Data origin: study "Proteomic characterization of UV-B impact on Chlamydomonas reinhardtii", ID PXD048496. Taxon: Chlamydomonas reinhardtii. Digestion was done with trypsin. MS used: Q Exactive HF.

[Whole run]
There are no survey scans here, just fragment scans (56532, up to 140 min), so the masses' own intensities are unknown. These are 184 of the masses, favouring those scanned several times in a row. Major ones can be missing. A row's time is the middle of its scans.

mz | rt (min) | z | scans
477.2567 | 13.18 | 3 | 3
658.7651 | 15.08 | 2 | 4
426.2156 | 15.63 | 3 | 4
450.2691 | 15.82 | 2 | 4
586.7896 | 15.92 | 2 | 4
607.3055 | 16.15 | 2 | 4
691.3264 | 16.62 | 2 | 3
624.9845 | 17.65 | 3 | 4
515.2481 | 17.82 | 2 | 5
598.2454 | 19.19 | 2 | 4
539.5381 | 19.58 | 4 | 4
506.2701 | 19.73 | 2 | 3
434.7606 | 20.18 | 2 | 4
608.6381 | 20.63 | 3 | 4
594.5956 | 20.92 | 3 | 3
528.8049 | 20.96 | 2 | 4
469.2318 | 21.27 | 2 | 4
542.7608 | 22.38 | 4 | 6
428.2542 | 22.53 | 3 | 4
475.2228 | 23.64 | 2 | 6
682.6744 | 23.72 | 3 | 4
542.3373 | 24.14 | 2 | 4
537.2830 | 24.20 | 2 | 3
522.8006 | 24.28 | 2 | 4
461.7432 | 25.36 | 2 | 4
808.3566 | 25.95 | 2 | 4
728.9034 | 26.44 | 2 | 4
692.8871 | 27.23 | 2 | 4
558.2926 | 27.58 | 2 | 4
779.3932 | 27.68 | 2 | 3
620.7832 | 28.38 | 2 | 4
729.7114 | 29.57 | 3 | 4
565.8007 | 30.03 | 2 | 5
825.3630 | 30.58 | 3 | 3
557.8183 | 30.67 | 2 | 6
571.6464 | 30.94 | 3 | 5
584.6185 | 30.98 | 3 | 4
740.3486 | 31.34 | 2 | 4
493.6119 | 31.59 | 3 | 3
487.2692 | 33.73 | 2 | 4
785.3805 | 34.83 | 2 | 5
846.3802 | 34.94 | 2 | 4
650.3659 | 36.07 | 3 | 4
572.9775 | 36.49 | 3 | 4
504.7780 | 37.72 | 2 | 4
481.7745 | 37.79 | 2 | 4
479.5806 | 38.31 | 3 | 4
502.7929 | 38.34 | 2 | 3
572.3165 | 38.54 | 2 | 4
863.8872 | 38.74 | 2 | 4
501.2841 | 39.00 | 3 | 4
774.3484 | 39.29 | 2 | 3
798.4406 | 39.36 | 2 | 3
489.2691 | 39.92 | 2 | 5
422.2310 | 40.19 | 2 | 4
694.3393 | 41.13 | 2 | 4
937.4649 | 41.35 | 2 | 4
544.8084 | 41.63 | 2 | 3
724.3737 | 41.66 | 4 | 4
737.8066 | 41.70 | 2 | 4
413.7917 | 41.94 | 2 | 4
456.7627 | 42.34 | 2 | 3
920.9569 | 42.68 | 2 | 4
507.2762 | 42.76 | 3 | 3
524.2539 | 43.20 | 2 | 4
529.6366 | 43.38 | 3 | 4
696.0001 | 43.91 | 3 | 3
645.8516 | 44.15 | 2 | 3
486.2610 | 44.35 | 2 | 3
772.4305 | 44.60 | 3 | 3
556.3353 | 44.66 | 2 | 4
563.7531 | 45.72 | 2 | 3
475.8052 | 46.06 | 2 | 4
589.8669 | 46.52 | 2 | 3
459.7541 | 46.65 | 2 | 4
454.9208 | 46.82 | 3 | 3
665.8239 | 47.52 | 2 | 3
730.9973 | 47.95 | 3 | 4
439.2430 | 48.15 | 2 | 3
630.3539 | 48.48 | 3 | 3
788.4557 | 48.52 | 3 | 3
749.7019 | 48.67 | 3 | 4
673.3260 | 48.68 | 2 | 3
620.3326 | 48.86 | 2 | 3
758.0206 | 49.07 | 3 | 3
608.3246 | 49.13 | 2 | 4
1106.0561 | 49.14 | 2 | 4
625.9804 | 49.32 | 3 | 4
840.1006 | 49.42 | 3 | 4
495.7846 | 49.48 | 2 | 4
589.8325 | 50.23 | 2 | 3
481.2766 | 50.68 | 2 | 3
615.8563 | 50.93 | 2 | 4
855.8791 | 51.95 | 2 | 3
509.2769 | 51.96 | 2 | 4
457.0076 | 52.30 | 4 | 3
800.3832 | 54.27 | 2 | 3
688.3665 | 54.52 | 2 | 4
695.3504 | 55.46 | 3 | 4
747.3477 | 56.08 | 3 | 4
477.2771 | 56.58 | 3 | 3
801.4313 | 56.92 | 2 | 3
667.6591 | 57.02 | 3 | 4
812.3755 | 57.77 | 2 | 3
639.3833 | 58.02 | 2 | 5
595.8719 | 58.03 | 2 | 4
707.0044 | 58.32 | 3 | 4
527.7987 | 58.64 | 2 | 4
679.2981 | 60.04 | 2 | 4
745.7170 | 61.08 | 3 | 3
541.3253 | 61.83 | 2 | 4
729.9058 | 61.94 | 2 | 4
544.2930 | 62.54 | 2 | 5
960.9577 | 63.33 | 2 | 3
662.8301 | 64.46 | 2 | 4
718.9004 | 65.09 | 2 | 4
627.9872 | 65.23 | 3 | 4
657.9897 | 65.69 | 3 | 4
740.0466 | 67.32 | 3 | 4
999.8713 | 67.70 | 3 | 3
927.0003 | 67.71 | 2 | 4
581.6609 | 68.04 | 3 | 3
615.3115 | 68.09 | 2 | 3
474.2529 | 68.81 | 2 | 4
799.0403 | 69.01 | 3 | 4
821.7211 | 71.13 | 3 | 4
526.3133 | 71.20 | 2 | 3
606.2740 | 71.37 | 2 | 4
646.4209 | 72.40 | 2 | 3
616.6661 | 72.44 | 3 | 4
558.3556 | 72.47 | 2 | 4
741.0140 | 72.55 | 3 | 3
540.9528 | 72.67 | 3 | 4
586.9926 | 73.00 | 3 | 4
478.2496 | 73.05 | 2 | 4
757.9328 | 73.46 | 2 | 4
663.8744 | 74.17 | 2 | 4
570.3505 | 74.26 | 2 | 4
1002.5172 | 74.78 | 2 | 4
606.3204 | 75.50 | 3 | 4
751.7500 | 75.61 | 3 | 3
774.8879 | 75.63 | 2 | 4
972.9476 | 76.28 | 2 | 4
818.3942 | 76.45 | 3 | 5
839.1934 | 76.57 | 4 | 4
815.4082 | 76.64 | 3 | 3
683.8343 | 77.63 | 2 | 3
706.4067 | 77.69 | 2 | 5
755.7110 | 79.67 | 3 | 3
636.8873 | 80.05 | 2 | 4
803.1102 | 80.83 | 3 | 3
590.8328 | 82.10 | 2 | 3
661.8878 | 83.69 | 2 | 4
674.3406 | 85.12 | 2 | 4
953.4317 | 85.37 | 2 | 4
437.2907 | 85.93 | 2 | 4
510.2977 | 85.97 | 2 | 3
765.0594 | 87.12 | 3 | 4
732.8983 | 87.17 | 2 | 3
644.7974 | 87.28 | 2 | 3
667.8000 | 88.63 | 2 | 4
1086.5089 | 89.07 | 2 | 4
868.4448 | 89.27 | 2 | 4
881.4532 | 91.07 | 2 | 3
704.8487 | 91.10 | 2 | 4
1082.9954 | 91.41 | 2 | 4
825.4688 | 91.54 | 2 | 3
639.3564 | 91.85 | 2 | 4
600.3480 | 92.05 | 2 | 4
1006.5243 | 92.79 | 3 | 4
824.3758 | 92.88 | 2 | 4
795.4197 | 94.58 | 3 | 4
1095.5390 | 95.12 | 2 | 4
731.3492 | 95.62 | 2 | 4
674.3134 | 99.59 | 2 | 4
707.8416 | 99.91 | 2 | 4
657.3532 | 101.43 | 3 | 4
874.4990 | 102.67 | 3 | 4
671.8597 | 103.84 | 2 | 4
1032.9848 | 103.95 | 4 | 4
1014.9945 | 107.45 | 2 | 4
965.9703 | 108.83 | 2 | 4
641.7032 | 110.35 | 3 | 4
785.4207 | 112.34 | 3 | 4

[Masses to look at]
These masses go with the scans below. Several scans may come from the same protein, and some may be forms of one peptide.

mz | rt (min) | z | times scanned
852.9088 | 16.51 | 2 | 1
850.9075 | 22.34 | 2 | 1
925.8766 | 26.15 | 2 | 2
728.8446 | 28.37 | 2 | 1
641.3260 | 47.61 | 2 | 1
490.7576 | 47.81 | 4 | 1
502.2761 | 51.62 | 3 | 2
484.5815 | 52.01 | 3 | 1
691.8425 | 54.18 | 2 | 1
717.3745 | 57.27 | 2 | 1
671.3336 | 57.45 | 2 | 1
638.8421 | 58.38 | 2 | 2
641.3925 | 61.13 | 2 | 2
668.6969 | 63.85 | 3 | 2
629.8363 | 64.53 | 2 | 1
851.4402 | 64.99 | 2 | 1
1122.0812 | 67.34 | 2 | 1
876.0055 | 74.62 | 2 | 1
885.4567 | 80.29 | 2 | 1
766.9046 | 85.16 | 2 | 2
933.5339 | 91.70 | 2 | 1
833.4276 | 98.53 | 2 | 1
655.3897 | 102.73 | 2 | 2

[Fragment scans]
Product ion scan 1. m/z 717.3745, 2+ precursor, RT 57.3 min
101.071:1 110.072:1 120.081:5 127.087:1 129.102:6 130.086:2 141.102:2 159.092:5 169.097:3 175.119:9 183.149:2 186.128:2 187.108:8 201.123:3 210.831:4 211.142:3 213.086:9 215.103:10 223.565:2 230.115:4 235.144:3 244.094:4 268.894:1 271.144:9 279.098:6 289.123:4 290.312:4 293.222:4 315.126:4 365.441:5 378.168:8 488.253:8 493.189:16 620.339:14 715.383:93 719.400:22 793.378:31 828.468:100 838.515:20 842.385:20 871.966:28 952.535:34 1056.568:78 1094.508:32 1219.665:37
Annotation: 175.119 [y1] | 488.253 [y4] | 715.383 [y6] | 828.468 [y7] | 1056.568 [y9] | 1219.665 [y10] | 215.103 [b2] | 378.168 [b3] | 493.189 [b4] | 187.108 [a2] | 279.098 [internal YD] | 101.071 [Q immonium]
Best candidate: DVYDIIVQNAQR 99%
From: Ribonucleoside-diphosphate reductase (CHLRE_12g492950v5, A8JDR3)

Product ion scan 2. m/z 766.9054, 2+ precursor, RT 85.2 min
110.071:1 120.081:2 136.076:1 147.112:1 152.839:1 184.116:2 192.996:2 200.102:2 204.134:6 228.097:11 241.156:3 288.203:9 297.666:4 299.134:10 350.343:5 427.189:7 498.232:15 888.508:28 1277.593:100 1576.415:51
Annotation: 147.112 [y1] | 204.134 [y2] | 888.508 [y9] | 228.097 [b2] | 299.134 [b3] | 427.189 [b4] | 498.232 [b5] | 200.102 [a2] | 120.081 [F immonium]
Best candidate: (fo)-AQAQAFANALTTIGK 90%
From: Large ribosomal subunit protein bL9c (CHLRE_12g556050v5, A0A2K3D5T7)

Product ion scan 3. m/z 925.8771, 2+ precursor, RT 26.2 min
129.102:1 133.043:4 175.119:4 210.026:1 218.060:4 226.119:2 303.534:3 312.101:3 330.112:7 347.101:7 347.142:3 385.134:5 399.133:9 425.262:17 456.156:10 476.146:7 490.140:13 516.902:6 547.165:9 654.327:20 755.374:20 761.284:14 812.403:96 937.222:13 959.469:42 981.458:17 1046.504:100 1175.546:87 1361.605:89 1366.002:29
Annotation: 175.119 [y1] | 425.262 [y3] | 654.327 [y6] | 755.374 [y7] | 812.403 [y8] | 959.469 [y9] | 1046.504 [y10] | 1175.546 [y11] | 1361.605 [y13] | 330.112 [b3] | 490.140 [b4] | 547.165 [b5] | 312.101 [b3-H2O] | 218.060 [internal C(cam)G] | 347.101 [internal C(cam)GE] | 476.146 [internal C(cam)GEE] | 133.043 [C(cam) immonium]
Best candidate: C(pyrocam)SVC(cam)GEESFGTGGDHIR 70%; anything else 30%
From: phosphoglucomutase (alpha-D-glucose-1,6-bisphosphate-dependent) (CHLRE_06g278210v5, A8J8Z1), if the peptide is right

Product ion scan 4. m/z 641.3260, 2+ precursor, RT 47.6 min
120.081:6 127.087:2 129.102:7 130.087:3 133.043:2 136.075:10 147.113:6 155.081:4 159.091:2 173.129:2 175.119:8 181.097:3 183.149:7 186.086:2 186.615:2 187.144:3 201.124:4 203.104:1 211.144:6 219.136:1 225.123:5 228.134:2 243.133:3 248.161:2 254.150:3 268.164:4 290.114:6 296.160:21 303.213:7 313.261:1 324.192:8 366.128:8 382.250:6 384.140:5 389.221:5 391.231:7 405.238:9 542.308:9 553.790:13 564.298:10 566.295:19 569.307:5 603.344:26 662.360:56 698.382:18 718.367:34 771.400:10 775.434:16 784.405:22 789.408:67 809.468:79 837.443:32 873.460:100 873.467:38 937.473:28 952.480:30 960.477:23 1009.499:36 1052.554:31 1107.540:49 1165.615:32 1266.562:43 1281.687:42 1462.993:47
Annotation: none
Best candidate: unknown

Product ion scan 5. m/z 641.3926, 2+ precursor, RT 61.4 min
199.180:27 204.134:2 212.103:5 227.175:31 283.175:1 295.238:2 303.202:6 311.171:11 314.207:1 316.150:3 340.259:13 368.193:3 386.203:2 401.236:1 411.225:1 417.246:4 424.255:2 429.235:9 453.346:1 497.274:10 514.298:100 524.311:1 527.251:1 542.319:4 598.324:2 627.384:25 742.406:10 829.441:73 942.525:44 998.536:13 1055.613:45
Annotation: 204.134 [y2] | 303.202 [y3] | 417.246 [y4] | 514.298 [y5] | 627.384 [y6] | 742.406 [y7] | 829.441 [y8] | 942.525 [y9] | 1055.613 [y10] | 227.175 [b2] | 340.259 [b3] | 453.346 [b4] | 497.274 [y5-NH3] | 199.180 [a2] | 212.103 [internal PN] | 311.171 [internal PNV] | 314.207 [internal LIS] | 316.150 [internal ISD] | 368.193 [internal PNVG] | 424.255 [internal IPNV] | 429.235 [internal LISD]
Best candidate: IILISDIPNVGK 99%
From: Large ribosomal subunit protein bL9c (CHLRE_12g556050v5, A0A2K3D5T7)

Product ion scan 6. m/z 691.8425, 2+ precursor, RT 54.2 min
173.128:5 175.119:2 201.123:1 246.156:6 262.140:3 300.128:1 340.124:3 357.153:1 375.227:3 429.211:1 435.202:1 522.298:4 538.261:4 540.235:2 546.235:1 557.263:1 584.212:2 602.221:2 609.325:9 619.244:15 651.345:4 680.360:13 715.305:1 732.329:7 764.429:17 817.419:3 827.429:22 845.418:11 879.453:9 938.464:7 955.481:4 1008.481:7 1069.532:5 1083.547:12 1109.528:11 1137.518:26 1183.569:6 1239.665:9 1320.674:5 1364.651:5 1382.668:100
Annotation: 175.119 [y1] | 246.156 [y2] | 538.261 [y4] | 651.345 [y5] | 764.429 [y6] | 879.453 [y7] | 1083.547 [y9] | 300.128 [b2] | 357.153 [b3] | 619.244 [b5] | 732.329 [b6] | 845.418 [b7] | 1008.481 [b8] | 1137.518 [b9] | 340.124 [b3-NH3] | 602.221 [b5-NH3] | 715.305 [b6-NH3] | 817.419 [a7] | 1109.528 [a9] | 1382.668 [prec]
Best candidate: (fo)-DRGFDLIYEAR 85%; anything else 15%
From: Oxygen-evolving enhancer protein 3, chloroplastic (PSBQ, P12852)

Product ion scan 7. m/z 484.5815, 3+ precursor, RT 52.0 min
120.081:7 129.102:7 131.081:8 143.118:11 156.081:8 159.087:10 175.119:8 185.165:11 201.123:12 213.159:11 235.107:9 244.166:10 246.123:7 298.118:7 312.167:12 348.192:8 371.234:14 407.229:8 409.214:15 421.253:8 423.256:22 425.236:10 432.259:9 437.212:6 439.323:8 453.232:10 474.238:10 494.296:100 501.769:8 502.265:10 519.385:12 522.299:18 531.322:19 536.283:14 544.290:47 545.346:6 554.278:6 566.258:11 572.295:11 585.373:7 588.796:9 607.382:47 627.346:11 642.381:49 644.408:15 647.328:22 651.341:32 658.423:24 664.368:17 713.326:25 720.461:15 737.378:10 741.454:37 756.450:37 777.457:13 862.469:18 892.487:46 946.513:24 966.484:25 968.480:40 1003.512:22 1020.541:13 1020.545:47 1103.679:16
Annotation: 175.119 [y1] | 421.253 [y3] | 536.283 [y4] | 664.368 [y5] | 777.457 [y6] | 892.487 [y7] | 1020.545 [y8] | 647.328 [y10²⁺] | 1003.512 [y8-NH3] | 501.769 [y8-H2O²⁺] | 502.265 [y8-NH3²⁺] | 131.081 [a2] | 120.081 [F immonium]
Best candidate: SASWQDLKDFVR 99%
From: RRM domain-containing protein (CHLRE_06g278239v5, A8J8W6)
Likely co-fragmented peptide: KAQLGEIFEFDR, 3+, precursor 484.92. Ions: 437.212 [y3] | 566.258 [y4] | 627.346 [b6] | 713.326 [y5]

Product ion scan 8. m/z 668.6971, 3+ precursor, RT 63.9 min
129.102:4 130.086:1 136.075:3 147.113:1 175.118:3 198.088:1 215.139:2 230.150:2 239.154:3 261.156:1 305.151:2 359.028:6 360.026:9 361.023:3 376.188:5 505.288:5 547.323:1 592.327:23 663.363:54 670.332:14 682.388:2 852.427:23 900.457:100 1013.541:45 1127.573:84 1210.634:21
Annotation: 147.113 [y1] | 505.288 [y4] | 592.327 [y5] | 663.363 [y6] | 900.457 [b8] | 1013.541 [b9] | 1127.573 [b10] | 129.102 [y1-H2O] | 130.086 [y1-NH3] | 1210.634 [b11-H2O] | 215.139 [internal TL] | 230.150 [internal TK]
Best candidate: (pyro)-QVGTLRFDLNTLASTKEK 90%
From: Oxygen-evolving enhancer protein 3, chloroplastic (PSBQ, P12852)

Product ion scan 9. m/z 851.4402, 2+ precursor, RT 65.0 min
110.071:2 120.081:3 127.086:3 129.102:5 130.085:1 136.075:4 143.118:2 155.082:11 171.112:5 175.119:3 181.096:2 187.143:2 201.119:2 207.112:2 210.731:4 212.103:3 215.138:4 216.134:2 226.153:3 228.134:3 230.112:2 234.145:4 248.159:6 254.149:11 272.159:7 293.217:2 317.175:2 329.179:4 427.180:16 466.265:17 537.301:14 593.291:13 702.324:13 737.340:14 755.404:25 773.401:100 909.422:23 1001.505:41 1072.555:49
Annotation: 234.145 [y2] | 773.401 [y7] | 1001.505 [y9] | 1072.555 [y10] | 171.112 [b2] | 272.159 [b3] | 129.102 [y1-H2O] | 130.085 [y1-NH3] | 216.134 [y2-H2O] | 755.404 [y7-H2O] | 593.291 [y11-H2O²⁺] | 254.149 [b3-H2O] | 143.118 [a2] | 187.143 [internal TL-CO] | 215.138 [internal TL] | 228.134 [internal LN] | 329.179 [internal TLN] | 427.180 [internal PDVD]
Best candidate: VATLNMADIPDVDLSK 90%
From: phosphoglucomutase (alpha-D-glucose-1,6-bisphosphate-dependent) (CHLRE_06g278210v5, A8J8Z1)

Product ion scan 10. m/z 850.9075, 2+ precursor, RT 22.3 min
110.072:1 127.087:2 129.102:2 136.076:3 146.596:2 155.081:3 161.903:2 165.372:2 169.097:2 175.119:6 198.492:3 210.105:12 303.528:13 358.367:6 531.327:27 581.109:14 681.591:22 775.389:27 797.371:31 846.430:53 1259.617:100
Annotation: 175.119 [y1] | 531.327 [y5] | 775.389 [y7] | 846.430 [y8] | 1259.617 [y13] | 155.081 [b2] | 127.087 [a2]
Best candidate: GPTGEGDAAVAEDAALTR 90%
From: Uncharacterized protein (CHLRE_06g307850v5, A0A2K3DRH5)

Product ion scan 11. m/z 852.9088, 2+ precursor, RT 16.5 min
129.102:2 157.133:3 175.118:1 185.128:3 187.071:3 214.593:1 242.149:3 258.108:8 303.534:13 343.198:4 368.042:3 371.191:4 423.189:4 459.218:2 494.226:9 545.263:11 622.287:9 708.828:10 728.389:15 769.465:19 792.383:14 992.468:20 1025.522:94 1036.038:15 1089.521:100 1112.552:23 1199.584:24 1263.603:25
Annotation: 423.189 [y3] | 494.226 [y4] | 622.287 [y5] | 792.383 [y7] | 992.468 [y9] | 1089.521 [y10] | 545.263 [y10²⁺] | 185.128 [b2] | 242.149 [b3] | 371.191 [b4] | 129.102 [y1-H2O] | 728.389 [y7-CH4SO] | 1025.522 [y10-CH4SO] | 1112.552 [y11-CH4SO] | 1199.584 [y12-CH4SO] | 157.133 [a2] | 343.198 [a4] | 187.071 [internal GE] | 258.108 [internal GEA]
Best candidate: ALGEASSPAEGLQAM(ox)EK 99%
From: Uncharacterized protein (CHLRE_12g528700v5, A0A2K3D4M6)

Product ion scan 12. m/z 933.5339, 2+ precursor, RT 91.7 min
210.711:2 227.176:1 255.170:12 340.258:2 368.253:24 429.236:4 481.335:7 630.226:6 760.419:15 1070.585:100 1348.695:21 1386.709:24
Annotation: 760.419 [y7] | 1070.585 [y10] | 255.170 [b2] | 368.253 [b3] | 481.335 [b4] | 429.236 [y4-NH3] | 227.176 [a2] | 340.258 [a3]
Best candidate: (fo)-IILISDIPNVGKEGEIK 40%; anything else 60%
From: Large ribosomal subunit protein bL9c (CHLRE_12g556050v5, A0A2K3D5T7), if the peptide is right

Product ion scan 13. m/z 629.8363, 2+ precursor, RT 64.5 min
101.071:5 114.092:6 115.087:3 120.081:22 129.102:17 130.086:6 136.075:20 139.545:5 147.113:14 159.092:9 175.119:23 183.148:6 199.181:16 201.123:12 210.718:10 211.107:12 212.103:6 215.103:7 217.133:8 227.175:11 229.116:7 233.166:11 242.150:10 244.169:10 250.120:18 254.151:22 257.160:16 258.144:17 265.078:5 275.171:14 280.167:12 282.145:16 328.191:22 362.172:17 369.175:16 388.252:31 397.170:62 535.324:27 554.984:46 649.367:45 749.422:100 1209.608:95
Annotation: 147.113 [y1] | 275.171 [y2] | 388.252 [y3] | 535.324 [y4] | 749.422 [y6] | 211.107 [b2] | 282.145 [b3] | 397.170 [b4] | 129.102 [y1-H2O] | 130.086 [y1-NH3] | 257.160 [y2-H2O] | 258.144 [y2-NH3] | 254.151 [a3] | 369.175 [a4] | 201.123 [internal DL-CO] | 215.103 [internal DV] | 229.116 [internal DL] | 242.150 [internal IQ] | 362.172 [internal DVF] | 101.071 [Q immonium] | 120.081 [F immonium]
Best candidate: ID(-h2o)ADLDVFIQK 80%; IDAD(-h2o)LDVFIQK 10%; anything else 10%
From: Oxygen-evolving enhancer protein 3, chloroplastic (PSBQ, P12852)

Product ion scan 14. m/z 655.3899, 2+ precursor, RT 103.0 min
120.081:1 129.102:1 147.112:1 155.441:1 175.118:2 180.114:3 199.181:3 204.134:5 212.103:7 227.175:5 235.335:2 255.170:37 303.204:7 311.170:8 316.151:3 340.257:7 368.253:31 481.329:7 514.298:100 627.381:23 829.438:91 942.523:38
Against scan 5, this peptide measures about 27.99 Da heavier. Recurring here: scan 5's y2, y3, y5, y6, y8 and y9. Moved by the same mass: that scan's b2 to 255.170, b3 to 368.253.
Annotation: 147.112 [y1] | 204.134 [y2] | 303.204 [y3] | 514.298 [y5] | 627.381 [y6] | 829.438 [y8] | 942.523 [y9] | 255.170 [b2] | 368.253 [b3] | 129.102 [y1-H2O] | 227.175 [a2] | 340.257 [a3] | 212.103 [internal PN] | 311.170 [internal PNV] | 316.151 [internal ISD]
Best candidate: (fo)-IILISDIPNVGK 85%; anything else 15%
From: Large ribosomal subunit protein bL9c (CHLRE_12g556050v5, A0A2K3D5T7)

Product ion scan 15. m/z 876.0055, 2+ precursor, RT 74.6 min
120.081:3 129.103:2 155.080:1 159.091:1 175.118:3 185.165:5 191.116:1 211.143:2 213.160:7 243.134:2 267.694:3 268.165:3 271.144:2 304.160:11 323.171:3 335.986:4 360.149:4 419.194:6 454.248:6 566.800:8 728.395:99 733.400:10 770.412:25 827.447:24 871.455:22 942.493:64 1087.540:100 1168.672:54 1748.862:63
Annotation: 175.118 [y1] | 770.412 [y7] | 871.455 [y8] | 942.493 [y9] | 1168.672 [y11] | 454.248 [y4-NH3]
Best candidate: AGIELVLLATPTTPQAR 90%
From: Uncharacterized protein (CHLRE_12g528700v5, A0A2K3D4M6)

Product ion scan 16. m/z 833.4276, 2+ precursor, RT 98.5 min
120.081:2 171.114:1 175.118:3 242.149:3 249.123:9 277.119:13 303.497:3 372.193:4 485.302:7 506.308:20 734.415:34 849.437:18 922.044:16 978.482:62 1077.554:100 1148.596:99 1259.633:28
Annotation: 175.118 [y1] | 506.308 [y4] | 734.415 [y6] | 849.437 [y7] | 978.482 [y8] | 1077.554 [y9] | 1148.596 [y10] | 277.119 [b2] | 1259.633 [y11-NH3] | 372.193 [b3-H2O] | 249.123 [a2] | 171.114 [internal AV] | 242.149 [internal IQ] | 120.081 [F immonium]
Best candidate: EFIQAVEDLDFALR 99%
From: Oxygen-evolving enhancer protein 3, chloroplastic (PSBQ, P12852)

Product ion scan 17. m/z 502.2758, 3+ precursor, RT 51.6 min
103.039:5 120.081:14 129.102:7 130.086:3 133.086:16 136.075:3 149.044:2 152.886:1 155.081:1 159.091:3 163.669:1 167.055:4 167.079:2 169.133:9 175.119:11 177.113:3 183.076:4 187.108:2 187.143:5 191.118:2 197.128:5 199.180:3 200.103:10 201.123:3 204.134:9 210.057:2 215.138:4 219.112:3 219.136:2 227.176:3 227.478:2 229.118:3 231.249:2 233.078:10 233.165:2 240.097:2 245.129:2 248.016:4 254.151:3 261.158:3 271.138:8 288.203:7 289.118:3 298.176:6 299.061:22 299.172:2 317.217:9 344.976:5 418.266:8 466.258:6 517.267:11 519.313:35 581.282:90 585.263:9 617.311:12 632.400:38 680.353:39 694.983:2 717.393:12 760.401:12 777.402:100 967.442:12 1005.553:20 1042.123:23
Against scan 2, this peptide measures about 27.99 Da lighter. The peaks in common include that scan's y2. Moved by the same mass: that scan's b2 to 200.103, b3 to 271.138.
Annotation: 204.134 [y2] | 317.217 [y3] | 418.266 [y4] | 519.313 [y5] | 632.400 [y6] | 717.393 [y14²⁺] | 200.103 [b2] | 271.138 [b3] | 617.311 [b6] | 129.102 [y1-H2O] | 130.086 [y1-NH3] | 187.108 [y2-NH3] | 201.123 [y4-NH3²⁺] | 183.076 [b2-NH3] | 299.172 [internal NAL] | 120.081 [F immonium]
Best candidate: AQAQAFANALTTIGK 99%
From: Large ribosomal subunit protein bL9c (CHLRE_12g556050v5, A0A2K3D5T7)

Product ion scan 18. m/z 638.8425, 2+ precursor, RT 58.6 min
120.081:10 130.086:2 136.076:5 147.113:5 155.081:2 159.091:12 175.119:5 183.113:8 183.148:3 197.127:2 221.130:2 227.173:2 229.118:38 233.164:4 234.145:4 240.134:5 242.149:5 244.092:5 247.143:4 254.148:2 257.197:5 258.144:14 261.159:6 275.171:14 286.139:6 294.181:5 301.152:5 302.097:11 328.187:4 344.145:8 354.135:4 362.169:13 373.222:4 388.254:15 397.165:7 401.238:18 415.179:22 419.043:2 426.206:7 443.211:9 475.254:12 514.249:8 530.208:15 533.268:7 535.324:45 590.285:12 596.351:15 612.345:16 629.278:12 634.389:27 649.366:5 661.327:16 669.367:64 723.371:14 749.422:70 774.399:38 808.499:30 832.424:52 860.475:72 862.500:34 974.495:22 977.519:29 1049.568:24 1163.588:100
Annotation: 147.113 [y1] | 275.171 [y2] | 388.254 [y3] | 535.324 [y4] | 634.389 [y5] | 749.422 [y6] | 862.500 [y7] | 977.519 [y8] | 1163.588 [y10] | 229.118 [b2] | 415.179 [b4] | 130.086 [y1-NH3] | 258.144 [y2-NH3] | 397.165 [b4-H2O] | 233.164 [internal FI-CO] | 242.149 [internal IQ] | 247.143 [internal VF] | 261.159 [internal FI] | 302.097 [internal DAD] | 328.187 [internal LDV] | 344.145 [internal DLD] | 362.169 [internal DVF] | 443.211 [internal DLDV] | 475.254 [internal LDVF] | 120.081 [F immonium]
Best candidate: IDADLDVFIQK 99%
From: Oxygen-evolving enhancer protein 3, chloroplastic (PSBQ, P12852)

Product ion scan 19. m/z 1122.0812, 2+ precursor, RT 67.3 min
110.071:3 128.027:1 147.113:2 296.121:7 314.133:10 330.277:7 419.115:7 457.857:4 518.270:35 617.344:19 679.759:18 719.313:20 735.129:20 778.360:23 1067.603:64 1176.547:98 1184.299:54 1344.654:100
Annotation: 147.113 [y1] | 1067.603 [y11] | 518.270 [b5] | 617.344 [b6] | 1176.547 [b11] | 1344.654 [b13] | 314.133 [internal PTD] | 110.071 [H immonium]
Best candidate: (pyro)-QGLVHVSELDDPAPTDVAAVVK 60%; anything else 40%
From: polyribonucleotide nucleotidyltransferase (PNP, Q1G2Y1), if the peptide is right

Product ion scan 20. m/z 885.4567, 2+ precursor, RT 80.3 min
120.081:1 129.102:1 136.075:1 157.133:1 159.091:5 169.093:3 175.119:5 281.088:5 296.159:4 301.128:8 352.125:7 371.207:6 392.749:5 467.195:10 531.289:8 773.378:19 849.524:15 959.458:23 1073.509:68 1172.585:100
Annotation: 175.119 [y1] | 531.289 [y4] | 773.378 [y6] | 959.458 [y7] | 1073.509 [y8] | 1172.585 [y9] | 371.207 [b3] | 157.133 [a2] | 301.128 [internal WN] | 159.091 [W immonium]
Best candidate: AIWNIVNWQNVEQR 99%
From: Superoxide dismutase (MSD2, A8JAX1)

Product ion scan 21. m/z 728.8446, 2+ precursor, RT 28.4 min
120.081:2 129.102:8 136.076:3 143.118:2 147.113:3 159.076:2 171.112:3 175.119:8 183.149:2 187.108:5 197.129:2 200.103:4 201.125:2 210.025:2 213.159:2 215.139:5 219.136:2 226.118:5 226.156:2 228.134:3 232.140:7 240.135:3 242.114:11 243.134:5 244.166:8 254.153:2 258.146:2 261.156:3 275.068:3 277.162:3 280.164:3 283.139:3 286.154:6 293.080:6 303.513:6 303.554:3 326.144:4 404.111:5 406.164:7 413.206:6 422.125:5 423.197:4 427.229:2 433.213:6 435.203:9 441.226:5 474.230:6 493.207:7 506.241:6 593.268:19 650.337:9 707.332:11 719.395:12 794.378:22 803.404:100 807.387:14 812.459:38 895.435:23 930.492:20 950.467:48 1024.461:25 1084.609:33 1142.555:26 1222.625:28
Annotation: 147.113 [y1] | 435.203 [y3] | 506.241 [y4] | 593.268 [y5] | 803.404 [y7] | 950.467 [y8] | 129.102 [y1-H2O] | 258.146 [y2-NH3] | 326.144 [b5-H2O] | 120.081 [F immonium] | 136.076 [Y immonium]
Best candidate: AGSGAYFPISAC(cam)QK 90%
From: Plastid lipid-associated protein/fibrillin conserved domain-containing protein (CHLRE_09g401350v5, A8J1I3)

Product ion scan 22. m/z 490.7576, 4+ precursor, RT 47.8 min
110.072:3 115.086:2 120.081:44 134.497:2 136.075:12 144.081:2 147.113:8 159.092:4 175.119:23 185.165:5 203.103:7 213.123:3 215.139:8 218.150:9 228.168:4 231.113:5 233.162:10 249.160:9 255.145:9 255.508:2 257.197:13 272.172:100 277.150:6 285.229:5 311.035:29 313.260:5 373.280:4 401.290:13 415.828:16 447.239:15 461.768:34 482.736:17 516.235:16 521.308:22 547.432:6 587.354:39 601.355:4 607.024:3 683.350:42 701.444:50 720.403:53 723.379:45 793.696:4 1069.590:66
Annotation: 175.119 [y1] | 272.172 [y2] | 516.235 [y4] | 461.768 [b9²⁺] | 1069.590 [b10] | 255.145 [y2-NH3] | 120.081 [F immonium]
Best candidate: KPARPPGFAFVEFEDPR 90%
From: RRM domain-containing protein (CHLRE_06g278239v5, A8J8W6)

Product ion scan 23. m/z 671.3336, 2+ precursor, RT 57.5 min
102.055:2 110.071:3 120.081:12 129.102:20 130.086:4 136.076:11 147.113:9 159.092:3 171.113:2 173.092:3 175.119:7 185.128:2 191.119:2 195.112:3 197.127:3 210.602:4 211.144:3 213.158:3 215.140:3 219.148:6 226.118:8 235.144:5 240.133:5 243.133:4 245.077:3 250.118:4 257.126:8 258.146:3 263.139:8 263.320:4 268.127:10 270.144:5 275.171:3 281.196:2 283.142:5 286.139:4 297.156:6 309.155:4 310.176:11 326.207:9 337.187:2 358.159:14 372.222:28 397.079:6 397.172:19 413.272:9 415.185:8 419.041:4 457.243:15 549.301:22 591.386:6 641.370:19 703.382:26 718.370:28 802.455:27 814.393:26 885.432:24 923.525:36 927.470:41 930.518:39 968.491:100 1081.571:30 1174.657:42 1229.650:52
Annotation: 147.113 [y1] | 310.176 [y2] | 457.243 [y3] | 814.393 [y6] | 927.470 [y7] | 286.139 [b2] | 415.185 [b3] | 885.432 [b7] | 129.102 [y1-H2O] | 130.086 [y1-NH3] | 268.127 [b2-H2O] | 397.172 [b3-H2O] | 258.146 [a2] | 358.159 [internal ELD] | 102.055 [E immonium] | 120.081 [F immonium] | 136.076 [Y immonium]
Best candidate: (fo)-EKELDEIFYK 40%; EK(fo)ELDEIFYK 30%; anything else 30%
From: RRM domain-containing protein (CHLRE_06g278239v5, A8J8W6), if the peptide is right

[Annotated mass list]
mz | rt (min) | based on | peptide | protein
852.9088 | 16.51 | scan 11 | ALGEASSPAEGLQAM(ox)EK | Uncharacterized protein (A0A2K3D4M6)
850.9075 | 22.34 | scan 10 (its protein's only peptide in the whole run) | GPTGEGDAAVAEDAALTR | Uncharacterized protein (A0A2K3DRH5) (rests on one peptide)
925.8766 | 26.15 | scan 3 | C(pyrocam)SVC(cam)GEESFGTGGDHIR (uncertain) | phosphoglucomutase (alpha-D-glucose-1,6-bisphosphate-dependent) (A8J8Z1), if the peptide is right
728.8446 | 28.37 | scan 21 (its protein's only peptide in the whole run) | AGSGAYFPISAC(cam)QK | Plastid lipid-associated protein/fibrillin conserved domain-containing protein (A8J1I3) (rests on one peptide)
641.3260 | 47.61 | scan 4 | not assigned | -
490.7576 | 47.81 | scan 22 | KPARPPGFAFVEFEDPR | RRM domain-containing protein (A8J8W6)
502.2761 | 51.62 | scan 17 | AQAQAFANALTTIGK | Large ribosomal subunit protein bL9c (A0A2K3D5T7)
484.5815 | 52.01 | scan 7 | SASWQDLKDFVR | RRM domain-containing protein (A8J8W6)
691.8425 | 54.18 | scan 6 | (fo)-DRGFDLIYEAR | PSBQ
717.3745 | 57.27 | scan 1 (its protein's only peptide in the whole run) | DVYDIIVQNAQR | Ribonucleoside-diphosphate reductase (A8JDR3) (rests on one peptide)
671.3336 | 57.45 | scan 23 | (fo)-EKELDEIFYK (only a guess) | RRM domain-containing protein (A8J8W6), if the peptide is right
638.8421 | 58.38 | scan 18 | IDADLDVFIQK | PSBQ
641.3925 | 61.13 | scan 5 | IILISDIPNVGK | Large ribosomal subunit protein bL9c (A0A2K3D5T7)
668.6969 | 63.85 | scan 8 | (pyro)-QVGTLRFDLNTLASTKEK | PSBQ
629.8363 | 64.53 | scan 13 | ID(-h2o)ADLDVFIQK (site uncertain) | PSBQ
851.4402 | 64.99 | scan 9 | VATLNMADIPDVDLSK | phosphoglucomutase (alpha-D-glucose-1,6-bisphosphate-dependent) (A8J8Z1)
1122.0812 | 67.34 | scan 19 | (pyro)-QGLVHVSELDDPAPTDVAAVVK (uncertain) | PNP, if the peptide is right
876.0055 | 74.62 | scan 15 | AGIELVLLATPTTPQAR | Uncharacterized protein (A0A2K3D4M6)
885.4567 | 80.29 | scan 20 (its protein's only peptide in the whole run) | AIWNIVNWQNVEQR | MSD2 (rests on one peptide)
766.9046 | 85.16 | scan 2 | (fo)-AQAQAFANALTTIGK | Large ribosomal subunit protein bL9c (A0A2K3D5T7)
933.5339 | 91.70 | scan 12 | (fo)-IILISDIPNVGKEGEIK (only a guess) | Large ribosomal subunit protein bL9c (A0A2K3D5T7), if the peptide is right
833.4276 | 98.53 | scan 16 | EFIQAVEDLDFALR | PSBQ
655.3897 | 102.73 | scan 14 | (fo)-IILISDIPNVGK | Large ribosomal subunit protein bL9c (A0A2K3D5T7)

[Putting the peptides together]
- Scans 2, 5, 14 and 17: 2 peptides of Large ribosomal subunit protein bL9c (CHLRE_12g556050v5, A0A2K3D5T7). These scans cover residues 39-50 and 99-113 of its 200 residues. Scan 12 may belong here too.
- Scans 6, 8, 13, 16 and 18: 4 peptides of Oxygen-evolving enhancer protein 3, chloroplastic (PSBQ, P12852). These scans cover residues 65-75, 108-118, 131-148 and 160-173 of its 199 residues.
- Scans 7 and 22: 2 peptides of RRM domain-containing protein (CHLRE_06g278239v5, A8J8W6). These scans cover residues 68-84 and 143-154 of its 320 residues. Scan 23 may belong here too.
- Scans 11 and 15: 2 peptides of Uncharacterized protein (CHLRE_12g528700v5, A0A2K3D4M6). These scans cover residues 176-192 and 270-286 of its 296 residues.